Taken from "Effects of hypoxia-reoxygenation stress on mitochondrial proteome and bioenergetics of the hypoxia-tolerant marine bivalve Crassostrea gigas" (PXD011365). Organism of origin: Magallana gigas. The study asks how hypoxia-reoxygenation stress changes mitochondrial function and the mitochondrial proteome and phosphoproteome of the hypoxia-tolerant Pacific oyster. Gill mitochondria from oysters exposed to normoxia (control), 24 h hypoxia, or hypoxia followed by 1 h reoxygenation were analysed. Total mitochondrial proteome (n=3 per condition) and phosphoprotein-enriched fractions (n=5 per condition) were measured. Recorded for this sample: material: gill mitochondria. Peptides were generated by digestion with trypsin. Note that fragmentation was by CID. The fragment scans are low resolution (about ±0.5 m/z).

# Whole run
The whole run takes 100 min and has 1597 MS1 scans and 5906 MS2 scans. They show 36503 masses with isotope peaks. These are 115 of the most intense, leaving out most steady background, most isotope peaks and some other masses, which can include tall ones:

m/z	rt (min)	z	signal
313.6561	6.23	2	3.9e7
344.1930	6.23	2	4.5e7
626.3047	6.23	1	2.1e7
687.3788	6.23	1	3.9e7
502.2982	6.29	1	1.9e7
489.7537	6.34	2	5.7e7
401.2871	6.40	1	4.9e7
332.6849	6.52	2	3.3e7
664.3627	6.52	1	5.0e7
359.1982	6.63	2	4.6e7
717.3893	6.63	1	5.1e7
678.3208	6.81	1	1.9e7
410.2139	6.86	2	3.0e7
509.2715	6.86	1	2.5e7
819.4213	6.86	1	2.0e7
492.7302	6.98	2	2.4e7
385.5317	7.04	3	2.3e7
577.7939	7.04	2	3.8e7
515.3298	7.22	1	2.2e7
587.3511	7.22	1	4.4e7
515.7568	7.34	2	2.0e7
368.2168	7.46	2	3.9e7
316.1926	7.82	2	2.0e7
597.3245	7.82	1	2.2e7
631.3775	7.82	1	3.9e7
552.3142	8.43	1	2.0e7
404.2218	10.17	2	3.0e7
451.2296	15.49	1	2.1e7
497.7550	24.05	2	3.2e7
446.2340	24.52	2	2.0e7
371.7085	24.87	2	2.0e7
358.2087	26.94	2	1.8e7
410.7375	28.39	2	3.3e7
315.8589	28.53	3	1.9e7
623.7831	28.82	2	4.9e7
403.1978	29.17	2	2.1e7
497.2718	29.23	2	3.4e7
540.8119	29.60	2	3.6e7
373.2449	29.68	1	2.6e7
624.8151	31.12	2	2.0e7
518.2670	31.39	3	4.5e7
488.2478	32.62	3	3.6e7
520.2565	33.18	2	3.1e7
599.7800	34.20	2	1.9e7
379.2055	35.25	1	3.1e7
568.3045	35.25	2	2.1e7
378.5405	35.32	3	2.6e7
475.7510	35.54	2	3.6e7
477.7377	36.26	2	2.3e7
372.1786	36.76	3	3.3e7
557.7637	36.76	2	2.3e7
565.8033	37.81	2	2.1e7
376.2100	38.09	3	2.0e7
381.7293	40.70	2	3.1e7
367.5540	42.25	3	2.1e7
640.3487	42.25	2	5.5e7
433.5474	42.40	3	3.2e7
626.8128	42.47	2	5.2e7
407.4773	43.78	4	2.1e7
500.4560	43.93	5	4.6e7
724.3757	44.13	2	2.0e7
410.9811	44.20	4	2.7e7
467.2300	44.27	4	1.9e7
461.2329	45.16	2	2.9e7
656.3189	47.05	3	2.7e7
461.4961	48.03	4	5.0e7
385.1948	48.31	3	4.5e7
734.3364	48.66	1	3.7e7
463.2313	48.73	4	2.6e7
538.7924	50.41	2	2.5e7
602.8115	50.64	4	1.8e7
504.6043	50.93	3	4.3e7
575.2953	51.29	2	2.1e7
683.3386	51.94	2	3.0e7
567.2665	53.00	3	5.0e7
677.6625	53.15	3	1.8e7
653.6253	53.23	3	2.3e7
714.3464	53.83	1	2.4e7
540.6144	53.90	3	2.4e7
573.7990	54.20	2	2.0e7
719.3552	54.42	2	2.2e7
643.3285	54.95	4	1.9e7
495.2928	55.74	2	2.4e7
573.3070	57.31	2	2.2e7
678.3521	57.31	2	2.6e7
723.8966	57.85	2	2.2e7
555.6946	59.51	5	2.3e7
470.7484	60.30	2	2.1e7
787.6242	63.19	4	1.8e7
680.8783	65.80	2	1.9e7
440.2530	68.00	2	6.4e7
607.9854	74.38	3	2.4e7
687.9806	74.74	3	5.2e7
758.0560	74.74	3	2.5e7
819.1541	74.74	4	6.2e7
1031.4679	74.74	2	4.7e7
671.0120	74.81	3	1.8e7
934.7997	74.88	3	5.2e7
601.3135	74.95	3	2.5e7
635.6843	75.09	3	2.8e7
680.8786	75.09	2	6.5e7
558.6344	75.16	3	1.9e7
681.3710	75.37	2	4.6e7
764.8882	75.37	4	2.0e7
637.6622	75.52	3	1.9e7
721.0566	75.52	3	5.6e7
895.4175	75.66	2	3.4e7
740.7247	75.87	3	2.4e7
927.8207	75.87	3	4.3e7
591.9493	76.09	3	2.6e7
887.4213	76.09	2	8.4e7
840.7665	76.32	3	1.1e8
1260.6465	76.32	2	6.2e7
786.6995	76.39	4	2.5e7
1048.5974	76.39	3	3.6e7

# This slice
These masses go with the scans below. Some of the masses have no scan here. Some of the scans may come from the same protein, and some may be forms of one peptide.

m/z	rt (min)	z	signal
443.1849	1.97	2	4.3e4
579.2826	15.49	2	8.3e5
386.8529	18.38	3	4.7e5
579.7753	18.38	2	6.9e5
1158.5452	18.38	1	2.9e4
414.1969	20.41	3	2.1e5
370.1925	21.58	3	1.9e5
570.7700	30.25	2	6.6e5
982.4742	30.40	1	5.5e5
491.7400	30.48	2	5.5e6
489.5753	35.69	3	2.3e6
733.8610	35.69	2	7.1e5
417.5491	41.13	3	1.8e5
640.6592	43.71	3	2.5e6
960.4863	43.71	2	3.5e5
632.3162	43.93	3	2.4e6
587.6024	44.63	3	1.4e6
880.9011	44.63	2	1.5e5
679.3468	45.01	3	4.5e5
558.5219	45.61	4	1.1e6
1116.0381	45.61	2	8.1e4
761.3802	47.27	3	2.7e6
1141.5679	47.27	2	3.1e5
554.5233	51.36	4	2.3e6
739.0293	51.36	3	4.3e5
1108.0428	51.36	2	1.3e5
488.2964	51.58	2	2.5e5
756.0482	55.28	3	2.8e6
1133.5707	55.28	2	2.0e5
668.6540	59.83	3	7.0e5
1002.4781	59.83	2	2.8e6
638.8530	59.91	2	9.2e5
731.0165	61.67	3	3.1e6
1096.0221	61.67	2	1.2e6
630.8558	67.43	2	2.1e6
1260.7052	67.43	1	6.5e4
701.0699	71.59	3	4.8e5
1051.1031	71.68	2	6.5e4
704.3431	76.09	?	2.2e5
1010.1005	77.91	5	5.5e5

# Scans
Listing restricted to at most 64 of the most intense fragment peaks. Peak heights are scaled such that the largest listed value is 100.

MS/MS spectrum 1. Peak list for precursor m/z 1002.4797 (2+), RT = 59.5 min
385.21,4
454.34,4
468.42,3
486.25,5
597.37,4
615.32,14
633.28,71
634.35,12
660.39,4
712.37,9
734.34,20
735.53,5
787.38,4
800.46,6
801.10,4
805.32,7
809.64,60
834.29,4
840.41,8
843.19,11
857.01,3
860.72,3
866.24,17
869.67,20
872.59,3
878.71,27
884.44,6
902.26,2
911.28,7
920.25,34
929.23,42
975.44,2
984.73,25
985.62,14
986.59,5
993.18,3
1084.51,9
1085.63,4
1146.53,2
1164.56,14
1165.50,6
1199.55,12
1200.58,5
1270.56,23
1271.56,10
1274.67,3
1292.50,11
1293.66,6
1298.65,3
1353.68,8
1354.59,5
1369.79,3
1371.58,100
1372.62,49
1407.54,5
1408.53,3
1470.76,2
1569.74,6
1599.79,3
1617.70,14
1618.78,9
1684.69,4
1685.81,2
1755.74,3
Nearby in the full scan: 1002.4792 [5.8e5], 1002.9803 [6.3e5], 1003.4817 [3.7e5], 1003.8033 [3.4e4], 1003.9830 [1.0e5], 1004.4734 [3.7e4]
Candidates, best first:
1. SGELPLDKPFDATPTDATE, firm
Source protein: Peptidyl-prolyl cis-trans isomerase (A0A8W8JXY6, Magallana gigas)
Explained peaks: 597.37: b6; 633.28: y6; 634.35: y6 isotope; 712.37: b7; 734.34: y7; 735.53: y7 isotope; 787.38: y8-H2O; 805.32: y8; 809.64: y15^2; 840.41: b8; 843.19: b16^2; 866.24: y16^2; 878.71: b17^2; 902.26: y9-H2O; 920.25: y9; 929.23: b18^2; 1084.51: b10; 1085.63: b10 isotope; 1146.53: y11-H2O; 1164.56: y11; 1165.50: y11 isotope; 1199.55: b11; 1200.58: b11 isotope; 1270.56: b12; 1271.56: b12 isotope; 1274.67: y12-H2O; 1292.50: y12; 1293.66: y12 isotope; 1353.68: b13-H2O; 1371.58: b13; 1372.62: b13 isotope; 1407.54: y13; 1408.53: y13 isotope; 1569.74: b15; 1599.79: y15-H2O; 1617.70: y15; 1618.78: y15 isotope; 1684.69: b16; 1685.81: b16 isotope; 1755.74: b17

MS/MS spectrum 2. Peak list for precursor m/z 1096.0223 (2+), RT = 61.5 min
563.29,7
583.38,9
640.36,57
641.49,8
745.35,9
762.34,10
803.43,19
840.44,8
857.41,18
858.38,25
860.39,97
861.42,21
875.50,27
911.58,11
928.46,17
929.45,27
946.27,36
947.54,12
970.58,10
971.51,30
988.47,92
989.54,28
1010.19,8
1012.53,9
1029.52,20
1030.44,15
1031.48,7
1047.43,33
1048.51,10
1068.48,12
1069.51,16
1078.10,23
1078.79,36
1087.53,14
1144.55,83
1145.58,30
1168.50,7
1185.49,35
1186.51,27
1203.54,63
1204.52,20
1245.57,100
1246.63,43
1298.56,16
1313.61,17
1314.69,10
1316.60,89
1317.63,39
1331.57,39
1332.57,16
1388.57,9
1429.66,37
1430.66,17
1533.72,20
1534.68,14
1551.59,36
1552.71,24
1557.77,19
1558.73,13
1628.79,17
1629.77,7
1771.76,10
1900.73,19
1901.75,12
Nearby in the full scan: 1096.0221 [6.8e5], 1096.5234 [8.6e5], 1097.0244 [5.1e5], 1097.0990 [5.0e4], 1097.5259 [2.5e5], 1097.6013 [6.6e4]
Candidates, best first:
1. TAENFAQLATGVQGYGYEGSK, firm
Source protein: Peptidyl-prolyl cis-trans isomerase (A0A8W8JXY6, Magallana gigas)
Explained peaks: 563.29: b5; 583.38: y5; 640.36: y6; 641.49: y6 isotope; 745.35: b7-NH3; 762.34: b7; 803.43: y7; 857.41: b8-H2O; 858.38: b8-NH3; 860.39: y8; 861.42: y8 isotope; 875.50: b8; 928.46: b9-H2O; 929.45: b9-NH3; 946.27: b9; 988.47: y9; 989.54: y9 isotope; 1010.19: y19^2; 1029.52: b10-H2O; 1047.43: b10; 1048.51: b10 isotope; 1069.51: y10-H2O; 1144.55: y11; 1145.58: y11 isotope; 1185.49: b12-H2O; 1186.51: b12-H2O isotope; 1203.54: b12; 1204.52: b12 isotope; 1245.57: y12; 1246.63: y12 isotope; 1298.56: y13-H2O; 1313.61: b13-H2O; 1314.69: b13-H2O isotope; 1316.60: y13; 1317.63: y13 isotope; 1331.57: b13; 1332.57: b13 isotope; 1388.57: b14; 1429.66: y14; 1430.66: y14 isotope; 1533.72: b15-H2O; 1551.59: b15; 1552.71: b15 isotope; 1557.77: y15; 1558.73: y15 isotope; 1628.79: y16; 1629.77: y16 isotope; 1771.76: b17; 1900.73: b18; 1901.75: b18 isotope

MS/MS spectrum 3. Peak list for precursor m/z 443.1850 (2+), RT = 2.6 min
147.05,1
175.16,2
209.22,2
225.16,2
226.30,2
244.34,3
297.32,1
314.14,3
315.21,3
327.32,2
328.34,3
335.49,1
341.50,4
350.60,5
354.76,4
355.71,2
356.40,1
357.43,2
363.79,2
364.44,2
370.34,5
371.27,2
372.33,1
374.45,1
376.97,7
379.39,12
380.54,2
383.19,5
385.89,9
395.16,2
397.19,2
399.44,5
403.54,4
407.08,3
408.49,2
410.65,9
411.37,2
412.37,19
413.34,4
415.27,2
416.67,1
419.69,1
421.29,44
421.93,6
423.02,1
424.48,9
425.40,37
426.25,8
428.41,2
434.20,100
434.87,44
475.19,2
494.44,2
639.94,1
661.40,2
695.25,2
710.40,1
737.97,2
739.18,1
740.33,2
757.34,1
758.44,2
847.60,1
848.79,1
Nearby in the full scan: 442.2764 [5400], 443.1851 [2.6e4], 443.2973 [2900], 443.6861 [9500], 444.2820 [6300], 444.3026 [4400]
Candidates, best first: unassigned

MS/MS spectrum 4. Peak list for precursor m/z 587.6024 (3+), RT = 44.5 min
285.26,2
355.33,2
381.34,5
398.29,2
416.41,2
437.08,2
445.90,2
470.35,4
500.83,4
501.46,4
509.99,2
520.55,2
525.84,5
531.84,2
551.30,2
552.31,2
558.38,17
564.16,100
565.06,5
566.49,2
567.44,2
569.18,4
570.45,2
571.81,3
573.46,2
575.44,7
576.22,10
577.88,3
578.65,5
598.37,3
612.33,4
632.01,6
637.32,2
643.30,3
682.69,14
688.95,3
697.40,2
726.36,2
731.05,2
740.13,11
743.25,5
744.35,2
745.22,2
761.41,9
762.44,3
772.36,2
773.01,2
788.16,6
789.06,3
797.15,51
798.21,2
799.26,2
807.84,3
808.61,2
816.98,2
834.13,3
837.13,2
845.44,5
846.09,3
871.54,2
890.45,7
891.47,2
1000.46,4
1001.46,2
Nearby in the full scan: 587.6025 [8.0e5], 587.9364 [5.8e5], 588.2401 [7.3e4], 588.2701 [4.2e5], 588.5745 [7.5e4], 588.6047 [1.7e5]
Candidates, best first:
1. APNDTLMQEYQDHAK, firm
Source protein: DnaJ-like protein subfamily C member 4 (CGI_10010718, K1QBG6, Magallana gigas)
Explained peaks: 398.29: b4; 470.35: y4; 509.99: y8^2; 558.38: y14-NH3^3 or y14-H2O^3; 564.16: y14^3; 575.44: y9^2; 598.37: y5; 612.33: b6; 632.01: y10^2; 682.69: y11^2; 740.13: y12^2; 761.41: y6; 762.44: y6 isotope; 797.15: y13^2; 845.44: y14^2; 890.45: y7; 891.47: y7 isotope; 1000.46: b9

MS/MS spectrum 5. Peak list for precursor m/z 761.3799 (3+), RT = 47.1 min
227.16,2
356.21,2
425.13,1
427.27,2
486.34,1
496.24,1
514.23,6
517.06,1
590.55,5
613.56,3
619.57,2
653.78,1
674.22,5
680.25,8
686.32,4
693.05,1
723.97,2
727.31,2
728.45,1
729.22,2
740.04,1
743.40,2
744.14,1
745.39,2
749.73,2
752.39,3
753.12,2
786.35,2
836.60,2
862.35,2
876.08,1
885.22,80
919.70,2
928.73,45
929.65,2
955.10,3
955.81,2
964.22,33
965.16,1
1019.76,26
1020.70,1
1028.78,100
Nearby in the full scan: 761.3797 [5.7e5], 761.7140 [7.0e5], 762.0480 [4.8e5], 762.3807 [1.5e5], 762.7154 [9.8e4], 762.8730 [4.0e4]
Candidates, best first:
1. LIEASPTDAM[+15.9949]DHPTEDVIIAK, firm
Source protein: Peptidyl-prolyl cis-trans isomerase (A0A8W8JXY6, Magallana gigas)
Explained peaks: 227.16: b2; 356.21: b3; 514.23: b5; 590.55: y16^3; 680.25: y19-H2O^3; 686.32: y19^3; 836.60: y15^2; 885.22: y16^2; 928.73: y17^2; 955.10: y18-H2O^2; 964.22: y18^2; 1019.76: y19-H2O^2; 1028.78: y19^2

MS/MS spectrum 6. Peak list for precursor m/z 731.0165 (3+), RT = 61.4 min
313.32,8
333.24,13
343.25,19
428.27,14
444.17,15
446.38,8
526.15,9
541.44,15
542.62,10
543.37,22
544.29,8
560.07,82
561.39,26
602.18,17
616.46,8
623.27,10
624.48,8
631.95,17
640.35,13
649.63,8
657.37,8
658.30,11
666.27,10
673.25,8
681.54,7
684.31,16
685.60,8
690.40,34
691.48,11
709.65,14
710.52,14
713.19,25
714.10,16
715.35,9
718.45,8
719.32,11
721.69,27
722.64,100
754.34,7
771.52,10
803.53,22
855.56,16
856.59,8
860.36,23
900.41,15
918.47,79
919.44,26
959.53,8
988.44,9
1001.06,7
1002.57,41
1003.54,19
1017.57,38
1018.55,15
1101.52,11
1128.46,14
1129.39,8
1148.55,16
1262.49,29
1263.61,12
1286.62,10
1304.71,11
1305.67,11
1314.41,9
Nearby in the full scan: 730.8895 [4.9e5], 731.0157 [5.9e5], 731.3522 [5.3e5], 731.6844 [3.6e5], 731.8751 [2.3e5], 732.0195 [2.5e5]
Same neutral mass as scan 2, at another charge and at about the same time. Recurring here: that scan's y6, y7, y8 and y9.
Candidates, best first:
1. TAENFAQLATGVQGYGYEGSK, good
Source protein: Peptidyl-prolyl cis-trans isomerase (A0A8W8JXY6, Magallana gigas)
Explained peaks: 602.18: b12^2; 616.46: b6-H2O; 623.27: y12^2 or y6-NH3; 640.35: y6; 657.37: b13-H2O^2; 666.27: b13^2; 803.53: y7; 860.36: y8; 918.47: a9; 988.44: y9; 1001.06: y19-H2O^2

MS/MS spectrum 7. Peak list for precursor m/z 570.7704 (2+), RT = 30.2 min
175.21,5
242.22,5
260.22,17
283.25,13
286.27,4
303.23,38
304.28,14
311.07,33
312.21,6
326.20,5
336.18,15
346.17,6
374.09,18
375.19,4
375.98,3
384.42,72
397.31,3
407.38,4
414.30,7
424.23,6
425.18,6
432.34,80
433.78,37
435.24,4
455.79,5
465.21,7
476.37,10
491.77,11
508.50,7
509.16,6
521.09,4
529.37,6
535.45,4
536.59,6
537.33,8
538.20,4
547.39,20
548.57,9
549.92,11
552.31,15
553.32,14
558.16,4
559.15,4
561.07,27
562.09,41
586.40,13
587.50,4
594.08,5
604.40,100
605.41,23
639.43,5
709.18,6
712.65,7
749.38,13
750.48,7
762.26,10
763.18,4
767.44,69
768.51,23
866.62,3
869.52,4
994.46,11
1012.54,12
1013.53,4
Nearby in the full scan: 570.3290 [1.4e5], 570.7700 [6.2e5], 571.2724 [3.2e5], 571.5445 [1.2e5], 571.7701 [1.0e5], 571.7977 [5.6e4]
Candidates, best first:
1. [-17.0265]-QYVYGDERK, firm
Source protein: Uncharacterized protein (A0A8W8MMU6, Magallana gigas)
Explained peaks: 286.27: y2-NH3; 303.23: y2; 346.17: a3; 374.09: b3; 375.19: b3 isotope; 384.42: y6^2; 414.30: y3-H2O; 432.34: y3; 433.78: y7^2; 529.37: y4-H2O; 537.33: b4; 547.39: y4; 548.57: y4 isotope; 562.09: p-H2O^2; 586.40: y5-H2O; 587.50: y5-H2O isotope; 604.40: y5; 605.41: y5 isotope; 749.38: y6-H2O; 767.44: y6; 768.51: y6 isotope; 866.62: y7; 994.46: b8; 1012.54: y8-NH3; 1013.53: y8-NH3 isotope

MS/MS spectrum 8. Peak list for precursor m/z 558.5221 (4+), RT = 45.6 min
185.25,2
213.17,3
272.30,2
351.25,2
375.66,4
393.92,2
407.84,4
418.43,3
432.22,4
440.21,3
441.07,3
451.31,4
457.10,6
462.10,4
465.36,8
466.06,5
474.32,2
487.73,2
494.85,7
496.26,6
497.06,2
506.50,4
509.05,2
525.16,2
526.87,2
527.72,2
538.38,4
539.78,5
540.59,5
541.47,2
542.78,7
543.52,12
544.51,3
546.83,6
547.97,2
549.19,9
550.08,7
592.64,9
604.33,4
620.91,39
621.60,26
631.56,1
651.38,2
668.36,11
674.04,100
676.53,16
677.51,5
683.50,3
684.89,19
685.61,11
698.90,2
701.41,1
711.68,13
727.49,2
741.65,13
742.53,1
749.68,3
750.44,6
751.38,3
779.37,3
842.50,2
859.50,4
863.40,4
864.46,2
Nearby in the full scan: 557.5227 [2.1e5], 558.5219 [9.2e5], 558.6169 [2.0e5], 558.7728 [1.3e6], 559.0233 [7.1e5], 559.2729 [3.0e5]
Candidates, best first:
1. VIKDFM[+15.9949]IQGGDFDKADGSGSK, firm
Source protein: Peptidyl-prolyl cis-trans isomerase (A0A8W8JXY6, Magallana gigas)
Explained peaks: 213.17: b2; 543.52: y16^3; 592.64: y12^2 or y17^3; 620.91: y13^2; 674.04: y19^3; 684.89: y14^2; 711.68: y20^3; 741.65: y15^2 or b13^2; 750.44: b6; 751.38: b6 isotope; 863.40: b7

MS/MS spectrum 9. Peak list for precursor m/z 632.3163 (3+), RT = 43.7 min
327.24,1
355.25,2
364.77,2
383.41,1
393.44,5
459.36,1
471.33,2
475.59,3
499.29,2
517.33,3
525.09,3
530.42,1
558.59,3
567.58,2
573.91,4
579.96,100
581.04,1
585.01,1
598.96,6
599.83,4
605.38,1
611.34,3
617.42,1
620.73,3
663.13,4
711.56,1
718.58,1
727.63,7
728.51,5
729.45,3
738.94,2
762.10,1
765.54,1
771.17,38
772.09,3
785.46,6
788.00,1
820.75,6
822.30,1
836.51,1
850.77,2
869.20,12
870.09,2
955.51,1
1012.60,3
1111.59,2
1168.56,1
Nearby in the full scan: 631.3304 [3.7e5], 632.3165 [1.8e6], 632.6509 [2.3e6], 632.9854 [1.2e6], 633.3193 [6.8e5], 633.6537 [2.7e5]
Candidates, best first:
1. TGPVSEM[+15.9949]EVLAHEAVGPR, firm
Source protein: Uncharacterized protein (A0A8W8MMU6, Magallana gigas)
Explained peaks: 393.44: y11^3; 475.59: y9^2; 499.29: y5; 525.09: y10^2; 579.96: y16^3; 611.34: y6-NH3; 663.13: y12^2; 727.63: y13^2; 771.17: y14^2; 820.75: y15^2; 869.20: y16^2

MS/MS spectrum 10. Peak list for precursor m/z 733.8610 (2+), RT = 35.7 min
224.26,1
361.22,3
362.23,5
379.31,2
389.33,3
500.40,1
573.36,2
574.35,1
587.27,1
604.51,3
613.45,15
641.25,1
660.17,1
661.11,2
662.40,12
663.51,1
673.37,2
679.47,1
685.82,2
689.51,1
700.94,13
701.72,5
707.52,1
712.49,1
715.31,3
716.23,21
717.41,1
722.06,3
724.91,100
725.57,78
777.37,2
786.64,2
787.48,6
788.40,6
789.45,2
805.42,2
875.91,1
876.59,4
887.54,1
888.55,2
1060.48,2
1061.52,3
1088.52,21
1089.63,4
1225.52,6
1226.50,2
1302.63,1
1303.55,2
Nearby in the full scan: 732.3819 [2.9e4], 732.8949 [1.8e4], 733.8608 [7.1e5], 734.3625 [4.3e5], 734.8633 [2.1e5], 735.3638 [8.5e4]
Candidates, best first:
1. QLHPDVDTGDLEK, firm
Source protein: DnaJ-like protein subfamily C member 4 (CGI_10010718, K1QBG6, Magallana gigas)
Explained peaks: 361.22: b3-H2O; 362.23: b3-NH3; 379.31: b3; 389.33: y3; 573.36: b5-H2O; 604.51: y11-H2O^2; 613.45: y11^2; 662.40: y6; 663.51: y6 isotope; 724.91: p-H2O^2; 777.37: y7; 787.48: b7-H2O; 788.40: b7-NH3; 789.45: b7-NH3 isotope; 805.42: b7; 876.59: y8; 1060.48: b10-H2O; 1061.52: b10-NH3; 1088.52: y10; 1089.63: y10 isotope; 1225.52: y11; 1226.50: y11 isotope; 1302.63: b12-H2O; 1303.55: b12-NH3

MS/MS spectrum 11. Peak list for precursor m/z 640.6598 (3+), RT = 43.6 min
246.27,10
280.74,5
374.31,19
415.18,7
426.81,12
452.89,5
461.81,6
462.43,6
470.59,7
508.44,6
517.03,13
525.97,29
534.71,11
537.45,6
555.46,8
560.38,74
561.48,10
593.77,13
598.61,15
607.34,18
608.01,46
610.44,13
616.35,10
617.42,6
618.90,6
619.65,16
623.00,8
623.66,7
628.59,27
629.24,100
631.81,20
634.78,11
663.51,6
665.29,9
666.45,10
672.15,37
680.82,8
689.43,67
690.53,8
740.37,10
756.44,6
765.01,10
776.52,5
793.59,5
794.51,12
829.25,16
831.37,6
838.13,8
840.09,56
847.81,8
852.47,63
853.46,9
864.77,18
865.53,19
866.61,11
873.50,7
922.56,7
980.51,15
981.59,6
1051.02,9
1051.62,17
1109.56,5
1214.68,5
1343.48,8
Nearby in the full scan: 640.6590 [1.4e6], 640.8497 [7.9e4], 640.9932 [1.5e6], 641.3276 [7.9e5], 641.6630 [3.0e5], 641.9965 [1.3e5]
Candidates, best first:
1. QIAKLEQEQYEWQAR, firm
Source protein: DnaJ-like protein subfamily C member 4 (CGI_10010718, K1QBG6, Magallana gigas)
Explained peaks: 246.27: y2; 280.74: y4^2; 374.31: y3; 426.81: y6^2; 461.81: b8-H2O^2; 525.97: b9-H2O^2; 534.71: b9^2; 537.45: b5-NH3; 555.46: y8^2; 560.38: y4; 561.48: y4 isotope; 607.34: b10-H2O^2; 610.44: y9-H2O^2; 616.35: b10^2; 619.65: y9^2; 634.78: p-H2O^3; 666.45: b6-NH3; 672.15: b11-H2O^2; 680.82: b11^2; 689.43: y5; 690.53: y5 isotope; 740.37: y11^2; 765.01: b12-H2O^2; 793.59: b7-H2O; 794.51: b7-NH3; 838.13: b13^2; 840.09: y13^2; 852.47: y6; 853.46: y6 isotope; 873.50: b14^2; 922.56: b8-H2O; 980.51: y7; 981.59: y7 isotope; 1051.62: b9-NH3; 1109.56: y8; 1214.68: b10-NH3

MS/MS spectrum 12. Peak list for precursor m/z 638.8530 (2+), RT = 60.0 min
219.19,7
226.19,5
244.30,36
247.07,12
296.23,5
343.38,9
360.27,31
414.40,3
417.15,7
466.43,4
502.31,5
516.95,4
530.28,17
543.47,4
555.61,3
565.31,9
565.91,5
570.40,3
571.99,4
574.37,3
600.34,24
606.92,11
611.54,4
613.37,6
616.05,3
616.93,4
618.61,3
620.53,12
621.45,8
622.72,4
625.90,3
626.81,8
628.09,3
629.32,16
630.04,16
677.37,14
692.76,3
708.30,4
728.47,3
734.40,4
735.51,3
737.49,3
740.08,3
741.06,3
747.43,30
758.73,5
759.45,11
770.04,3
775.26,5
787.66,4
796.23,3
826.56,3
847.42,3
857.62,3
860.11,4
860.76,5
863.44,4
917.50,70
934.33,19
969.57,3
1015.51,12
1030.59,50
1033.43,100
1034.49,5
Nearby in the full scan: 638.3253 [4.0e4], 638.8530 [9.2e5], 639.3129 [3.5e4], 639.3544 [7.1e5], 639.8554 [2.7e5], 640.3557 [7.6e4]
Candidates, best first:
1. M[+15.9949]VIGLFGEAVPK, firm
Source protein: Peptidyl-prolyl cis-trans isomerase (A0A8W8JXY6, Magallana gigas)
Explained peaks: 219.19: a2; 226.19: y2-H2O; 244.30: y2; 247.07: b2; 343.38: y3; 360.27: b3; 414.40: y4; 417.15: b4; 502.31: a5; 530.28: b5; 565.31: y11^2; 600.34: y6; 630.04: p-H2O^2; 677.37: b6; 734.40: b7; 747.43: y7; 863.44: b8; 917.50: y9; 934.33: b9; 1015.51: b10-H2O; 1030.59: y10; 1033.43: b10; 1034.49: b10 isotope

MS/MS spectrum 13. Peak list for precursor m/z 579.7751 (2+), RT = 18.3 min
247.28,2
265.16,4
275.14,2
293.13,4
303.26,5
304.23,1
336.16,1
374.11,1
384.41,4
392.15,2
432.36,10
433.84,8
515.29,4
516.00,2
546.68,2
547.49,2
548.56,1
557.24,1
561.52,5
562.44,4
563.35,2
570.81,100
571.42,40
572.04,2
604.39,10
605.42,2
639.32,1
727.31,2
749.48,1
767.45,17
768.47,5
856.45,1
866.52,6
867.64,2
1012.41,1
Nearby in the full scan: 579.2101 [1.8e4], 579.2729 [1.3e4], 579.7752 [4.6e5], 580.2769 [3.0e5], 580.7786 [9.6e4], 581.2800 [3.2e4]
Relative to scan 7, the neutral mass is about 18.01 Da heavier. Shared peaks include scan 7's y2, y3, y4, y5, y6, y6^2, y7 and y7^2. Moved by the same mass: scan 7's b3 to 392.15.
Candidates, best first:
1. Q[+0.9840]YVYGDERK, firm
Source protein: Uncharacterized protein (A0A8W8MMU6, Magallana gigas)
Explained peaks: 265.16: a2; 275.14: b2-H2O; 293.13: b2; 303.26: y2; 384.41: y6^2; 392.15: b3; 432.36: y3; 433.84: y7^2; 515.29: y8^2; 547.49: y4; 548.56: y4 isotope; 570.81: p-H2O^2; 604.39: y5; 605.42: y5 isotope; 727.31: b6; 749.48: y6-H2O; 767.45: y6; 768.47: y6 isotope; 856.45: b7; 866.52: y7; 867.64: y7 isotope

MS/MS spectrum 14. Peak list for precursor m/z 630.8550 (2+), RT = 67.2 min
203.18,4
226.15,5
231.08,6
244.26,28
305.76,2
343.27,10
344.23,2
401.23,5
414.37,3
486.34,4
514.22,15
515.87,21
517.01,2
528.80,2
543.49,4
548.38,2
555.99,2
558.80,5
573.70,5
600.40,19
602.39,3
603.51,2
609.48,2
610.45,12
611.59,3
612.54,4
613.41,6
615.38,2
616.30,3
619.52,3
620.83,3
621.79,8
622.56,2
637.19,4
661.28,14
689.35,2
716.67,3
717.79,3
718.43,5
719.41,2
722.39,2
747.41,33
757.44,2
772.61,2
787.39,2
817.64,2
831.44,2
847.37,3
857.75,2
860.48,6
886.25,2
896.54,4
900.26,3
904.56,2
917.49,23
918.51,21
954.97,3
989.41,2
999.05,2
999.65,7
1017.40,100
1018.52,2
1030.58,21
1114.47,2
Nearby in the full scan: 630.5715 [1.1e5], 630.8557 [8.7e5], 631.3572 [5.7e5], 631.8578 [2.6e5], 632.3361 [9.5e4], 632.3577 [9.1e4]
Relative to scan 12, the neutral mass is about 16.00 Da lighter. Recurring here: that scan's y2, y3, y4, y6, y7, y9 and y10. Moved by the same mass: that scan's b2 to 231.08, b3 to 344.23, b4 to 401.23, b5 to 514.22, b6 to 661.28.
Candidates, best first:
1. MVIGLFGEAVPK, firm
Source protein: Peptidyl-prolyl cis-trans isomerase (A0A8W8JXY6, Magallana gigas)
Explained peaks: 203.18: a2; 226.15: y2-H2O; 231.08: b2; 244.26: y2; 343.27: y3; 344.23: b3; 401.23: b4; 414.37: y4; 486.34: a5; 514.22: b5; 515.87: y10^2; 600.40: y6; 661.28: b6; 718.43: b7; 719.41: b7 isotope; 747.41: y7; 847.37: b8; 860.48: y8; 917.49: y9; 918.51: b9; 999.65: b10-H2O; 1017.40: b10; 1018.52: b10 isotope; 1030.58: y10

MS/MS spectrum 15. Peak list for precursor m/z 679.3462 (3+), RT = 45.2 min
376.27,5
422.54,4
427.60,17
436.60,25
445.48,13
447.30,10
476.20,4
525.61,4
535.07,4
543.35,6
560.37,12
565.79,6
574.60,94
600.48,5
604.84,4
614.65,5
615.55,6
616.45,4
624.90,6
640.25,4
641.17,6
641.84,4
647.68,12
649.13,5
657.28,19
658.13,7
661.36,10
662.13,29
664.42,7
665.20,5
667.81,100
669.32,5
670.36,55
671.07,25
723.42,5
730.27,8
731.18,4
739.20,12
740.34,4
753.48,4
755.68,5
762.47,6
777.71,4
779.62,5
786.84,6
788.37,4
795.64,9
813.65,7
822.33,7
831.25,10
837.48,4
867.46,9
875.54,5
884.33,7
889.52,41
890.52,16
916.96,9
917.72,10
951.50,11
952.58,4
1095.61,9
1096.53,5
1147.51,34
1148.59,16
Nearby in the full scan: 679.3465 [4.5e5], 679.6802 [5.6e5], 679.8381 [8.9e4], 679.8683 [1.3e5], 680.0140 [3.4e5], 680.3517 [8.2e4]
Candidates, best first:
1. LRGPYNSTPVNNYLAGDGK, firm
Source protein: Uncharacterized protein (CGI_10005225, K1Q0E7, Magallana gigas)
Explained peaks: 376.27: y4; 445.48: b8^2; 447.30: y5; 476.20: y9^2; 560.37: y6; 574.60: y11^2; 600.48: b11^2; 624.90: y12^2; 657.28: b12^2; 723.42: y7; 739.20: b13^2; 788.37: b7; 795.64: b14^2; 831.25: b15^2; 837.48: y8; 889.52: b8; 890.52: b8 isotope; 916.96: b17^2; 951.50: y9; 952.58: y9 isotope; 1147.51: y11; 1148.59: y11 isotope

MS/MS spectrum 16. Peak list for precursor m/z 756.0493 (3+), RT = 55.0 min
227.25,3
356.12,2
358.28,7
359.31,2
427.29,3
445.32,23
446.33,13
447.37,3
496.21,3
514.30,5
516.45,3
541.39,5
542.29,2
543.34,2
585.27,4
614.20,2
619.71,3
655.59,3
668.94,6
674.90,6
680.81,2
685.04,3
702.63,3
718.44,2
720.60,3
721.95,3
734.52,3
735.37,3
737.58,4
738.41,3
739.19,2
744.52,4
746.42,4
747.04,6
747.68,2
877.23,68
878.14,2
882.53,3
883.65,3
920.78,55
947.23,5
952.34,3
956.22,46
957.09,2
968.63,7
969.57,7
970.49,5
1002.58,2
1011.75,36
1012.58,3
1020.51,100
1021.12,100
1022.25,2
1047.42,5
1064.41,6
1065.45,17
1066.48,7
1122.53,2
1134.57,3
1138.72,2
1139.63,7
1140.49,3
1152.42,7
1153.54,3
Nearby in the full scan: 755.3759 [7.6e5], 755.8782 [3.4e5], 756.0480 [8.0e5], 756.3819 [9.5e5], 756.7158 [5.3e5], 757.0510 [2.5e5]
Compared with scan 5, the neutral mass is about 15.99 Da lighter. Shared peaks include scan 5's b2, b3 and b5. Shifted by that mass, divided by the ion's charge: scan 5's y16^2 to 877.23, y17^2 to 920.78, y18^2 to 956.22, y19^2 to 1020.51.
Candidates, best first:
1. LIEASPTDAMDHPTEDVIIAK, firm
Source protein: Peptidyl-prolyl cis-trans isomerase (A0A8W8JXY6, Magallana gigas)
Explained peaks: 227.25: b2; 356.12: b3; 514.30: b5; 685.04: y12^2; 720.60: y13^2; 877.23: y16^2; 920.78: y17^2; 956.22: y18^2; 1011.75: y19-H2O^2; 1020.51: y19^2; 1122.53: y10

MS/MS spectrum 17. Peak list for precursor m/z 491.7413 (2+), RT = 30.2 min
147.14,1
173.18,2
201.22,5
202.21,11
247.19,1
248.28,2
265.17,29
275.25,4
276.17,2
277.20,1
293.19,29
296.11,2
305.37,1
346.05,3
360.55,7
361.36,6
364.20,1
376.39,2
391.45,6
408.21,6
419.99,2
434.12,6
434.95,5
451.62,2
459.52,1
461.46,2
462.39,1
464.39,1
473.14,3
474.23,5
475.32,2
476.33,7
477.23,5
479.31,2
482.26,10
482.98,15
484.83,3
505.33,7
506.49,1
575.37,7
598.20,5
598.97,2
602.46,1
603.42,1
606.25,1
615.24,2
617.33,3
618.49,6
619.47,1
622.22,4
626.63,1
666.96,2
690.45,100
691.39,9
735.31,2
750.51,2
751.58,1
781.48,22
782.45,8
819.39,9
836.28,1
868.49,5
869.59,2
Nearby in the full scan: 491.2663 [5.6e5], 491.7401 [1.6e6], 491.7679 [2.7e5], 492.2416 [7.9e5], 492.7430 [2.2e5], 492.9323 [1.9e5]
Candidates, best first:
1. YEDVDITK, firm
Source protein: Uncharacterized protein (A0A8W8MMU6, Magallana gigas)
Explained peaks: 248.28: y2; 265.17: a2; 275.25: b2-H2O; 293.19: b2; 408.21: b3; 476.33: y4; 479.31: a4; 482.98: p-H2O^2; 575.37: y5; 622.22: b5; 690.45: y6; 691.39: y6 isotope; 819.39: y7

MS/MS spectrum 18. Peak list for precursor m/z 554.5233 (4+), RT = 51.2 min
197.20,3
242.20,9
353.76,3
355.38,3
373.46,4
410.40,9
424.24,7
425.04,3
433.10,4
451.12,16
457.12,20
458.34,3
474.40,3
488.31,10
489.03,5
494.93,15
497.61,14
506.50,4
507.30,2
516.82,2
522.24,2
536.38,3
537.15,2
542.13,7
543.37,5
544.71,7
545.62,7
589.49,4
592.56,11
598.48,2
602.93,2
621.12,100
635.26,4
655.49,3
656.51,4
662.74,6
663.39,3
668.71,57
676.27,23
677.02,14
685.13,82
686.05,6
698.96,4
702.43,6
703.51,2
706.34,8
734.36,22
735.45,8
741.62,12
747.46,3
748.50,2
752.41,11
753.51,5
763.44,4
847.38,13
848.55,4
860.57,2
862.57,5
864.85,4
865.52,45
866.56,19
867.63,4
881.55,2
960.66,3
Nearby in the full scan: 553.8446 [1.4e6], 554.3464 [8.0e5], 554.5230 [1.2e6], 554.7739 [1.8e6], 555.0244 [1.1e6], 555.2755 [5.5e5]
Relative to scan 8, the neutral mass is about 16.00 Da lighter. Shared peaks include that scan's y14^2. Shifted by that mass, divided by the ion's charge: scan 8's b6 to 734.36, b7 to 847.38, y19^3 to 668.71.
Candidates, best first:
1. VIKDFMIQGGDFDKADGSGSK, firm
Source protein: Peptidyl-prolyl cis-trans isomerase (A0A8W8JXY6, Magallana gigas)
Explained peaks: 457.12: y14^3; 488.31: b8^2; 494.93: y15^3; 497.61: y10-H2O^2 or y10-NH3^2; 592.56: y12^2; 621.12: y7; 668.71: y19^3; 685.13: y14^2; 734.36: b6; 735.45: b6 isotope; 741.62: y15^2; 847.38: b7; 848.55: b7 isotope

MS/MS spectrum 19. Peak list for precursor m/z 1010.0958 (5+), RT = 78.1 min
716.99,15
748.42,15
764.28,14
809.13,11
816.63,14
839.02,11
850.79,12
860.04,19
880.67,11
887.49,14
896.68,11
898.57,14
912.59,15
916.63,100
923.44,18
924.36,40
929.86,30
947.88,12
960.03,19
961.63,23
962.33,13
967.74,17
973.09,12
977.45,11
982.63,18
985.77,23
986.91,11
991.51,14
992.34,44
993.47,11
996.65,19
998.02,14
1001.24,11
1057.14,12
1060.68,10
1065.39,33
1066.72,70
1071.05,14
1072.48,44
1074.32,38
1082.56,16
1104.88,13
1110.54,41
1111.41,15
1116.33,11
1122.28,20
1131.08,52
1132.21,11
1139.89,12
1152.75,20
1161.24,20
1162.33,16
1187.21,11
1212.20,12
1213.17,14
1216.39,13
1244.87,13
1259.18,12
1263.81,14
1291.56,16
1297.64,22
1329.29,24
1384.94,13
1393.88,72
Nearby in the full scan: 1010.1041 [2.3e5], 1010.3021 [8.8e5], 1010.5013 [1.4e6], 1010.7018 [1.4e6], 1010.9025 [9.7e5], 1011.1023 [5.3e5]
Candidates, best first: no reliable match

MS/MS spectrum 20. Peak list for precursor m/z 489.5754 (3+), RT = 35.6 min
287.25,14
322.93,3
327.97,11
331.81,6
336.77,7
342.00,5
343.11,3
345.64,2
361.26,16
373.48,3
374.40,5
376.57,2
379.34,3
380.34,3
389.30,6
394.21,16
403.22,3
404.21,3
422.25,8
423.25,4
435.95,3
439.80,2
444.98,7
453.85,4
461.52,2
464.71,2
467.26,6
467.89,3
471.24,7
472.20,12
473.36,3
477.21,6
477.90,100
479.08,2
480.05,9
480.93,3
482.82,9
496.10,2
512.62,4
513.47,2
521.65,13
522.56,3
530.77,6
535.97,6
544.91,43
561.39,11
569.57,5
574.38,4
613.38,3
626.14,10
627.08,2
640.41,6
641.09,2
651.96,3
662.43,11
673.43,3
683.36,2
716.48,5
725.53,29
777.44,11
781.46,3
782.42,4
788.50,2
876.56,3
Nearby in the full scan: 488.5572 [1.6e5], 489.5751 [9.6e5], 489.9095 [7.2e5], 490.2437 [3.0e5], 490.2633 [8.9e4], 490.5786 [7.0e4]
The same neutral mass as scan 10, in a different charge state and at about the same time. The peaks in common include that scan's b3, y6, y7 and y8.
Candidates, best first:
1. QLHPDVDTGDLEK, firm
Source protein: DnaJ-like protein subfamily C member 4 (CGI_10010718, K1QBG6, Magallana gigas)
Explained peaks: 361.26: b3-H2O; 379.34: b3; 394.21: b7-H2O^2; 544.91: y10^2; 561.39: y5; 662.43: y6; 777.44: y7; 876.56: y8

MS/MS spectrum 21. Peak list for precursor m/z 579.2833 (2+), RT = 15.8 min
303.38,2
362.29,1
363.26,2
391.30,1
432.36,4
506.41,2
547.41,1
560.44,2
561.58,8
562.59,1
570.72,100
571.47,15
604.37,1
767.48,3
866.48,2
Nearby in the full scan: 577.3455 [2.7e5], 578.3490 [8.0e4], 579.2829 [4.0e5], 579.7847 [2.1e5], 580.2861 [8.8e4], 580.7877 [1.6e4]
Relative to scan 13, the neutral mass is about 0.98 Da lighter. The peaks in common include scan 13's y2, y3, y6 and y7.
Candidates, best first:
1. QYVYGDERK, firm
Source protein: Uncharacterized protein (A0A8W8MMU6, Magallana gigas)
Explained peaks: 303.38: y2; 363.26: a3; 391.30: b3; 432.36: y3; 570.72: p-H2O^2; 767.48: y6; 866.48: y7

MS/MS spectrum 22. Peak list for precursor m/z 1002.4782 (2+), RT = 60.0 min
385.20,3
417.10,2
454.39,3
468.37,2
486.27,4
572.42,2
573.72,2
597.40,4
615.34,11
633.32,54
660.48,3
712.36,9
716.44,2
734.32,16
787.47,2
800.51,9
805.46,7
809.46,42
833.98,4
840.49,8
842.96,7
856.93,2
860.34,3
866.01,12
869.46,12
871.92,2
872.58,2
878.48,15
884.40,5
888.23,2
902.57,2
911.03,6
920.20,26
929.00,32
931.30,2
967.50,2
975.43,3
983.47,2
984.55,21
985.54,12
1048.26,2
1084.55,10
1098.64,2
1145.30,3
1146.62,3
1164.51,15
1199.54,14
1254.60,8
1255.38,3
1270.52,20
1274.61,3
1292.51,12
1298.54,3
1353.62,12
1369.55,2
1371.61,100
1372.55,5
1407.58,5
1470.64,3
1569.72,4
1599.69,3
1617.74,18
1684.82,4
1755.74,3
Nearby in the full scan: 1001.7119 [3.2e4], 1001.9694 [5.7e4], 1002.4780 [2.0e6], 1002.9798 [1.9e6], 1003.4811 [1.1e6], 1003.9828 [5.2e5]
The same precursor as scan 1. Shared peaks include that scan's y7, y8, y11, y12, y13, y15, y15^2 and y16^2.
Candidates, best first:
1. SGELPLDKPFDATPTDATE, firm
Source protein: Peptidyl-prolyl cis-trans isomerase (A0A8W8JXY6, Magallana gigas)
Explained peaks: 417.10: y4-H2O; 597.40: b6; 633.32: y6; 712.36: b7; 734.32: y7; 787.47: y8-H2O; 800.51: y15-H2O^2; 805.46: y8; 809.46: y15^2; 840.49: b8; 842.96: b16^2; 856.93: y16-H2O^2; 866.01: y16^2; 869.46: b17-H2O^2; 878.48: b17^2; 920.20: y9 or b18-H2O^2; 929.00: b18^2; 1084.55: b10; 1146.62: y11-H2O; 1164.51: y11; 1199.54: b11; 1270.52: b12; 1274.61: y12-H2O; 1292.51: y12; 1353.62: b13-H2O; 1371.61: b13; 1372.55: b13 isotope; 1407.58: y13; 1569.72: b15; 1599.69: y15-H2O; 1617.74: y15; 1684.82: b16; 1755.74: b17

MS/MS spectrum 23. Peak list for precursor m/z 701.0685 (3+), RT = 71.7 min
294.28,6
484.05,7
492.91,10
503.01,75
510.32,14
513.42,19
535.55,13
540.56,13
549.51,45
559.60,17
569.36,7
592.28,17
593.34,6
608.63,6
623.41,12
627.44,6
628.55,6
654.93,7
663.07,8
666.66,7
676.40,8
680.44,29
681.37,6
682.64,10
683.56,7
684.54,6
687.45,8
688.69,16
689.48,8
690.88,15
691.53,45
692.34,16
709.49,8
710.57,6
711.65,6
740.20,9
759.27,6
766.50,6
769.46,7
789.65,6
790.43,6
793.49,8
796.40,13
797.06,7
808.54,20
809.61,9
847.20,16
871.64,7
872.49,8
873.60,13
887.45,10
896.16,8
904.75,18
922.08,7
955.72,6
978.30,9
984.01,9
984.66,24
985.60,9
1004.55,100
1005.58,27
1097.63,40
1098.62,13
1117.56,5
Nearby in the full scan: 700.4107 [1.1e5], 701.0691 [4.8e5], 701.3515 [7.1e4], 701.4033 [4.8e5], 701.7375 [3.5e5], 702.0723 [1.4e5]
Candidates, best first:
1. KLITLEASQLPNIGITDFK, firm
Source protein: SAM domain-containing protein (CGI_10017842, K1RET5, Magallana gigas)
Explained peaks: 294.28: y2; 492.91: b9^2; 503.01: y9^2; 510.32: y4; 540.56: b10-H2O^2; 549.51: b10^2; 559.60: y10^2; 569.36: b5; 623.41: y5; 654.93: b12^2; 680.44: y6; 681.37: y6 isotope; 711.65: b13^2; 740.20: b14^2; 769.46: b7; 793.49: y7; 796.40: b15^2; 847.20: b16^2; 904.75: b17^2; 978.30: b18^2 or y18-H2O^2; 984.66: b9; 985.60: b9 isotope; 1004.55: y9; 1005.58: y9 isotope; 1097.63: b10; 1098.62: b10 isotope; 1117.56: y10

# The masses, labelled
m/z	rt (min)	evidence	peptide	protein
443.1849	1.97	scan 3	not assigned	-
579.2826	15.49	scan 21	QYVYGDERK	Uncharacterized protein (A0A8W8MMU6)
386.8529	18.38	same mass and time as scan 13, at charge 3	Q[+0.9840]YVYGDERK	Uncharacterized protein (A0A8W8MMU6)
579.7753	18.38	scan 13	Q[+0.9840]YVYGDERK	Uncharacterized protein (A0A8W8MMU6)
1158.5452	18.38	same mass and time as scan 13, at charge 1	Q[+0.9840]YVYGDERK	Uncharacterized protein (A0A8W8MMU6)
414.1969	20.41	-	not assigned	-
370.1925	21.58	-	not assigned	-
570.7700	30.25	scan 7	[-17.0265]-QYVYGDERK	Uncharacterized protein (A0A8W8MMU6)
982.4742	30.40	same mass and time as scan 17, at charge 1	YEDVDITK	Uncharacterized protein (A0A8W8MMU6)
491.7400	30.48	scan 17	YEDVDITK	Uncharacterized protein (A0A8W8MMU6)
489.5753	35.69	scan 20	QLHPDVDTGDLEK	DnaJ-like protein subfamily C member 4 (K1QBG6)
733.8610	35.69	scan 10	QLHPDVDTGDLEK	DnaJ-like protein subfamily C member 4 (K1QBG6)
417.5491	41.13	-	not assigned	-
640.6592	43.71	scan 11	QIAKLEQEQYEWQAR	DnaJ-like protein subfamily C member 4 (K1QBG6)
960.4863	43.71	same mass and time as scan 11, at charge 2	QIAKLEQEQYEWQAR	DnaJ-like protein subfamily C member 4 (K1QBG6)
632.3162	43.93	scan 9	TGPVSEM[+15.9949]EVLAHEAVGPR	Uncharacterized protein (A0A8W8MMU6)
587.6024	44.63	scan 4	APNDTLMQEYQDHAK	DnaJ-like protein subfamily C member 4 (K1QBG6)
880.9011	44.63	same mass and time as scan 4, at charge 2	APNDTLMQEYQDHAK	DnaJ-like protein subfamily C member 4 (K1QBG6)
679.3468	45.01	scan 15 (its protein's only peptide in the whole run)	LRGPYNSTPVNNYLAGDGK	Uncharacterized protein (K1Q0E7) (rests on one peptide)
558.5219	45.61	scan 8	VIKDFM[+15.9949]IQGGDFDKADGSGSK	Peptidyl-prolyl cis-trans isomerase (A0A8W8JXY6)
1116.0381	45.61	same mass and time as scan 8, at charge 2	VIKDFM[+15.9949]IQGGDFDKADGSGSK	Peptidyl-prolyl cis-trans isomerase (A0A8W8JXY6)
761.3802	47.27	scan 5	LIEASPTDAM[+15.9949]DHPTEDVIIAK	Peptidyl-prolyl cis-trans isomerase (A0A8W8JXY6)
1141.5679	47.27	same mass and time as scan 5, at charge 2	LIEASPTDAM[+15.9949]DHPTEDVIIAK	Peptidyl-prolyl cis-trans isomerase (A0A8W8JXY6)
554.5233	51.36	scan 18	VIKDFMIQGGDFDKADGSGSK	Peptidyl-prolyl cis-trans isomerase (A0A8W8JXY6)
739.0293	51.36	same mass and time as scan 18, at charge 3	VIKDFMIQGGDFDKADGSGSK	Peptidyl-prolyl cis-trans isomerase (A0A8W8JXY6)
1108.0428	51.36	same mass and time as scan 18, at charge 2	VIKDFMIQGGDFDKADGSGSK	Peptidyl-prolyl cis-trans isomerase (A0A8W8JXY6)
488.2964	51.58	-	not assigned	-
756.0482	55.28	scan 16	LIEASPTDAMDHPTEDVIIAK	Peptidyl-prolyl cis-trans isomerase (A0A8W8JXY6)
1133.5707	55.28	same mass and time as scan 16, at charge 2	LIEASPTDAMDHPTEDVIIAK	Peptidyl-prolyl cis-trans isomerase (A0A8W8JXY6)
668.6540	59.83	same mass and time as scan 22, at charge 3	SGELPLDKPFDATPTDATE	Peptidyl-prolyl cis-trans isomerase (A0A8W8JXY6)
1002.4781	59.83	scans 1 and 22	SGELPLDKPFDATPTDATE	Peptidyl-prolyl cis-trans isomerase (A0A8W8JXY6)
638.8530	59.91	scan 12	M[+15.9949]VIGLFGEAVPK	Peptidyl-prolyl cis-trans isomerase (A0A8W8JXY6)
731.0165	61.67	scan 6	TAENFAQLATGVQGYGYEGSK	Peptidyl-prolyl cis-trans isomerase (A0A8W8JXY6)
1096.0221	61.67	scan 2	TAENFAQLATGVQGYGYEGSK	Peptidyl-prolyl cis-trans isomerase (A0A8W8JXY6)
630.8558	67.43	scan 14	MVIGLFGEAVPK	Peptidyl-prolyl cis-trans isomerase (A0A8W8JXY6)
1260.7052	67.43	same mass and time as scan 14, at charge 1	MVIGLFGEAVPK	Peptidyl-prolyl cis-trans isomerase (A0A8W8JXY6)
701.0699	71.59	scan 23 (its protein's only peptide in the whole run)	KLITLEASQLPNIGITDFK	SAM domain-containing protein (K1RET5) (rests on one peptide)
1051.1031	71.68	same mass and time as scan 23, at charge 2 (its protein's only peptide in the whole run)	KLITLEASQLPNIGITDFK	SAM domain-containing protein (K1RET5) (rests on one peptide)
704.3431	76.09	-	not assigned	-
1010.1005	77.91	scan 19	not assigned	-

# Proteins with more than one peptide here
- Scans 1, 2, 5, 6, 8, 12, 14, 16, 18 and 22: 5 peptides of Peptidyl-prolyl cis-trans isomerase (A0A8W8JXY6, Magallana gigas). These scans cover residues 63-95, 99-119 and 184-223 of its 223 residues.
- Scans 4, 10, 11 and 20: 3 peptides of DnaJ-like protein subfamily C member 4 (CGI_10010718, K1QBG6, Magallana gigas). These scans cover residues 59-71, 88-102 and 168-182 of its 196 residues.
- Scans 7, 9, 13, 17 and 21: 3 peptides of Uncharacterized protein (A0A8W8MMU6, Magallana gigas). These scans cover residues 138-145 and 159-185 of its 185 residues.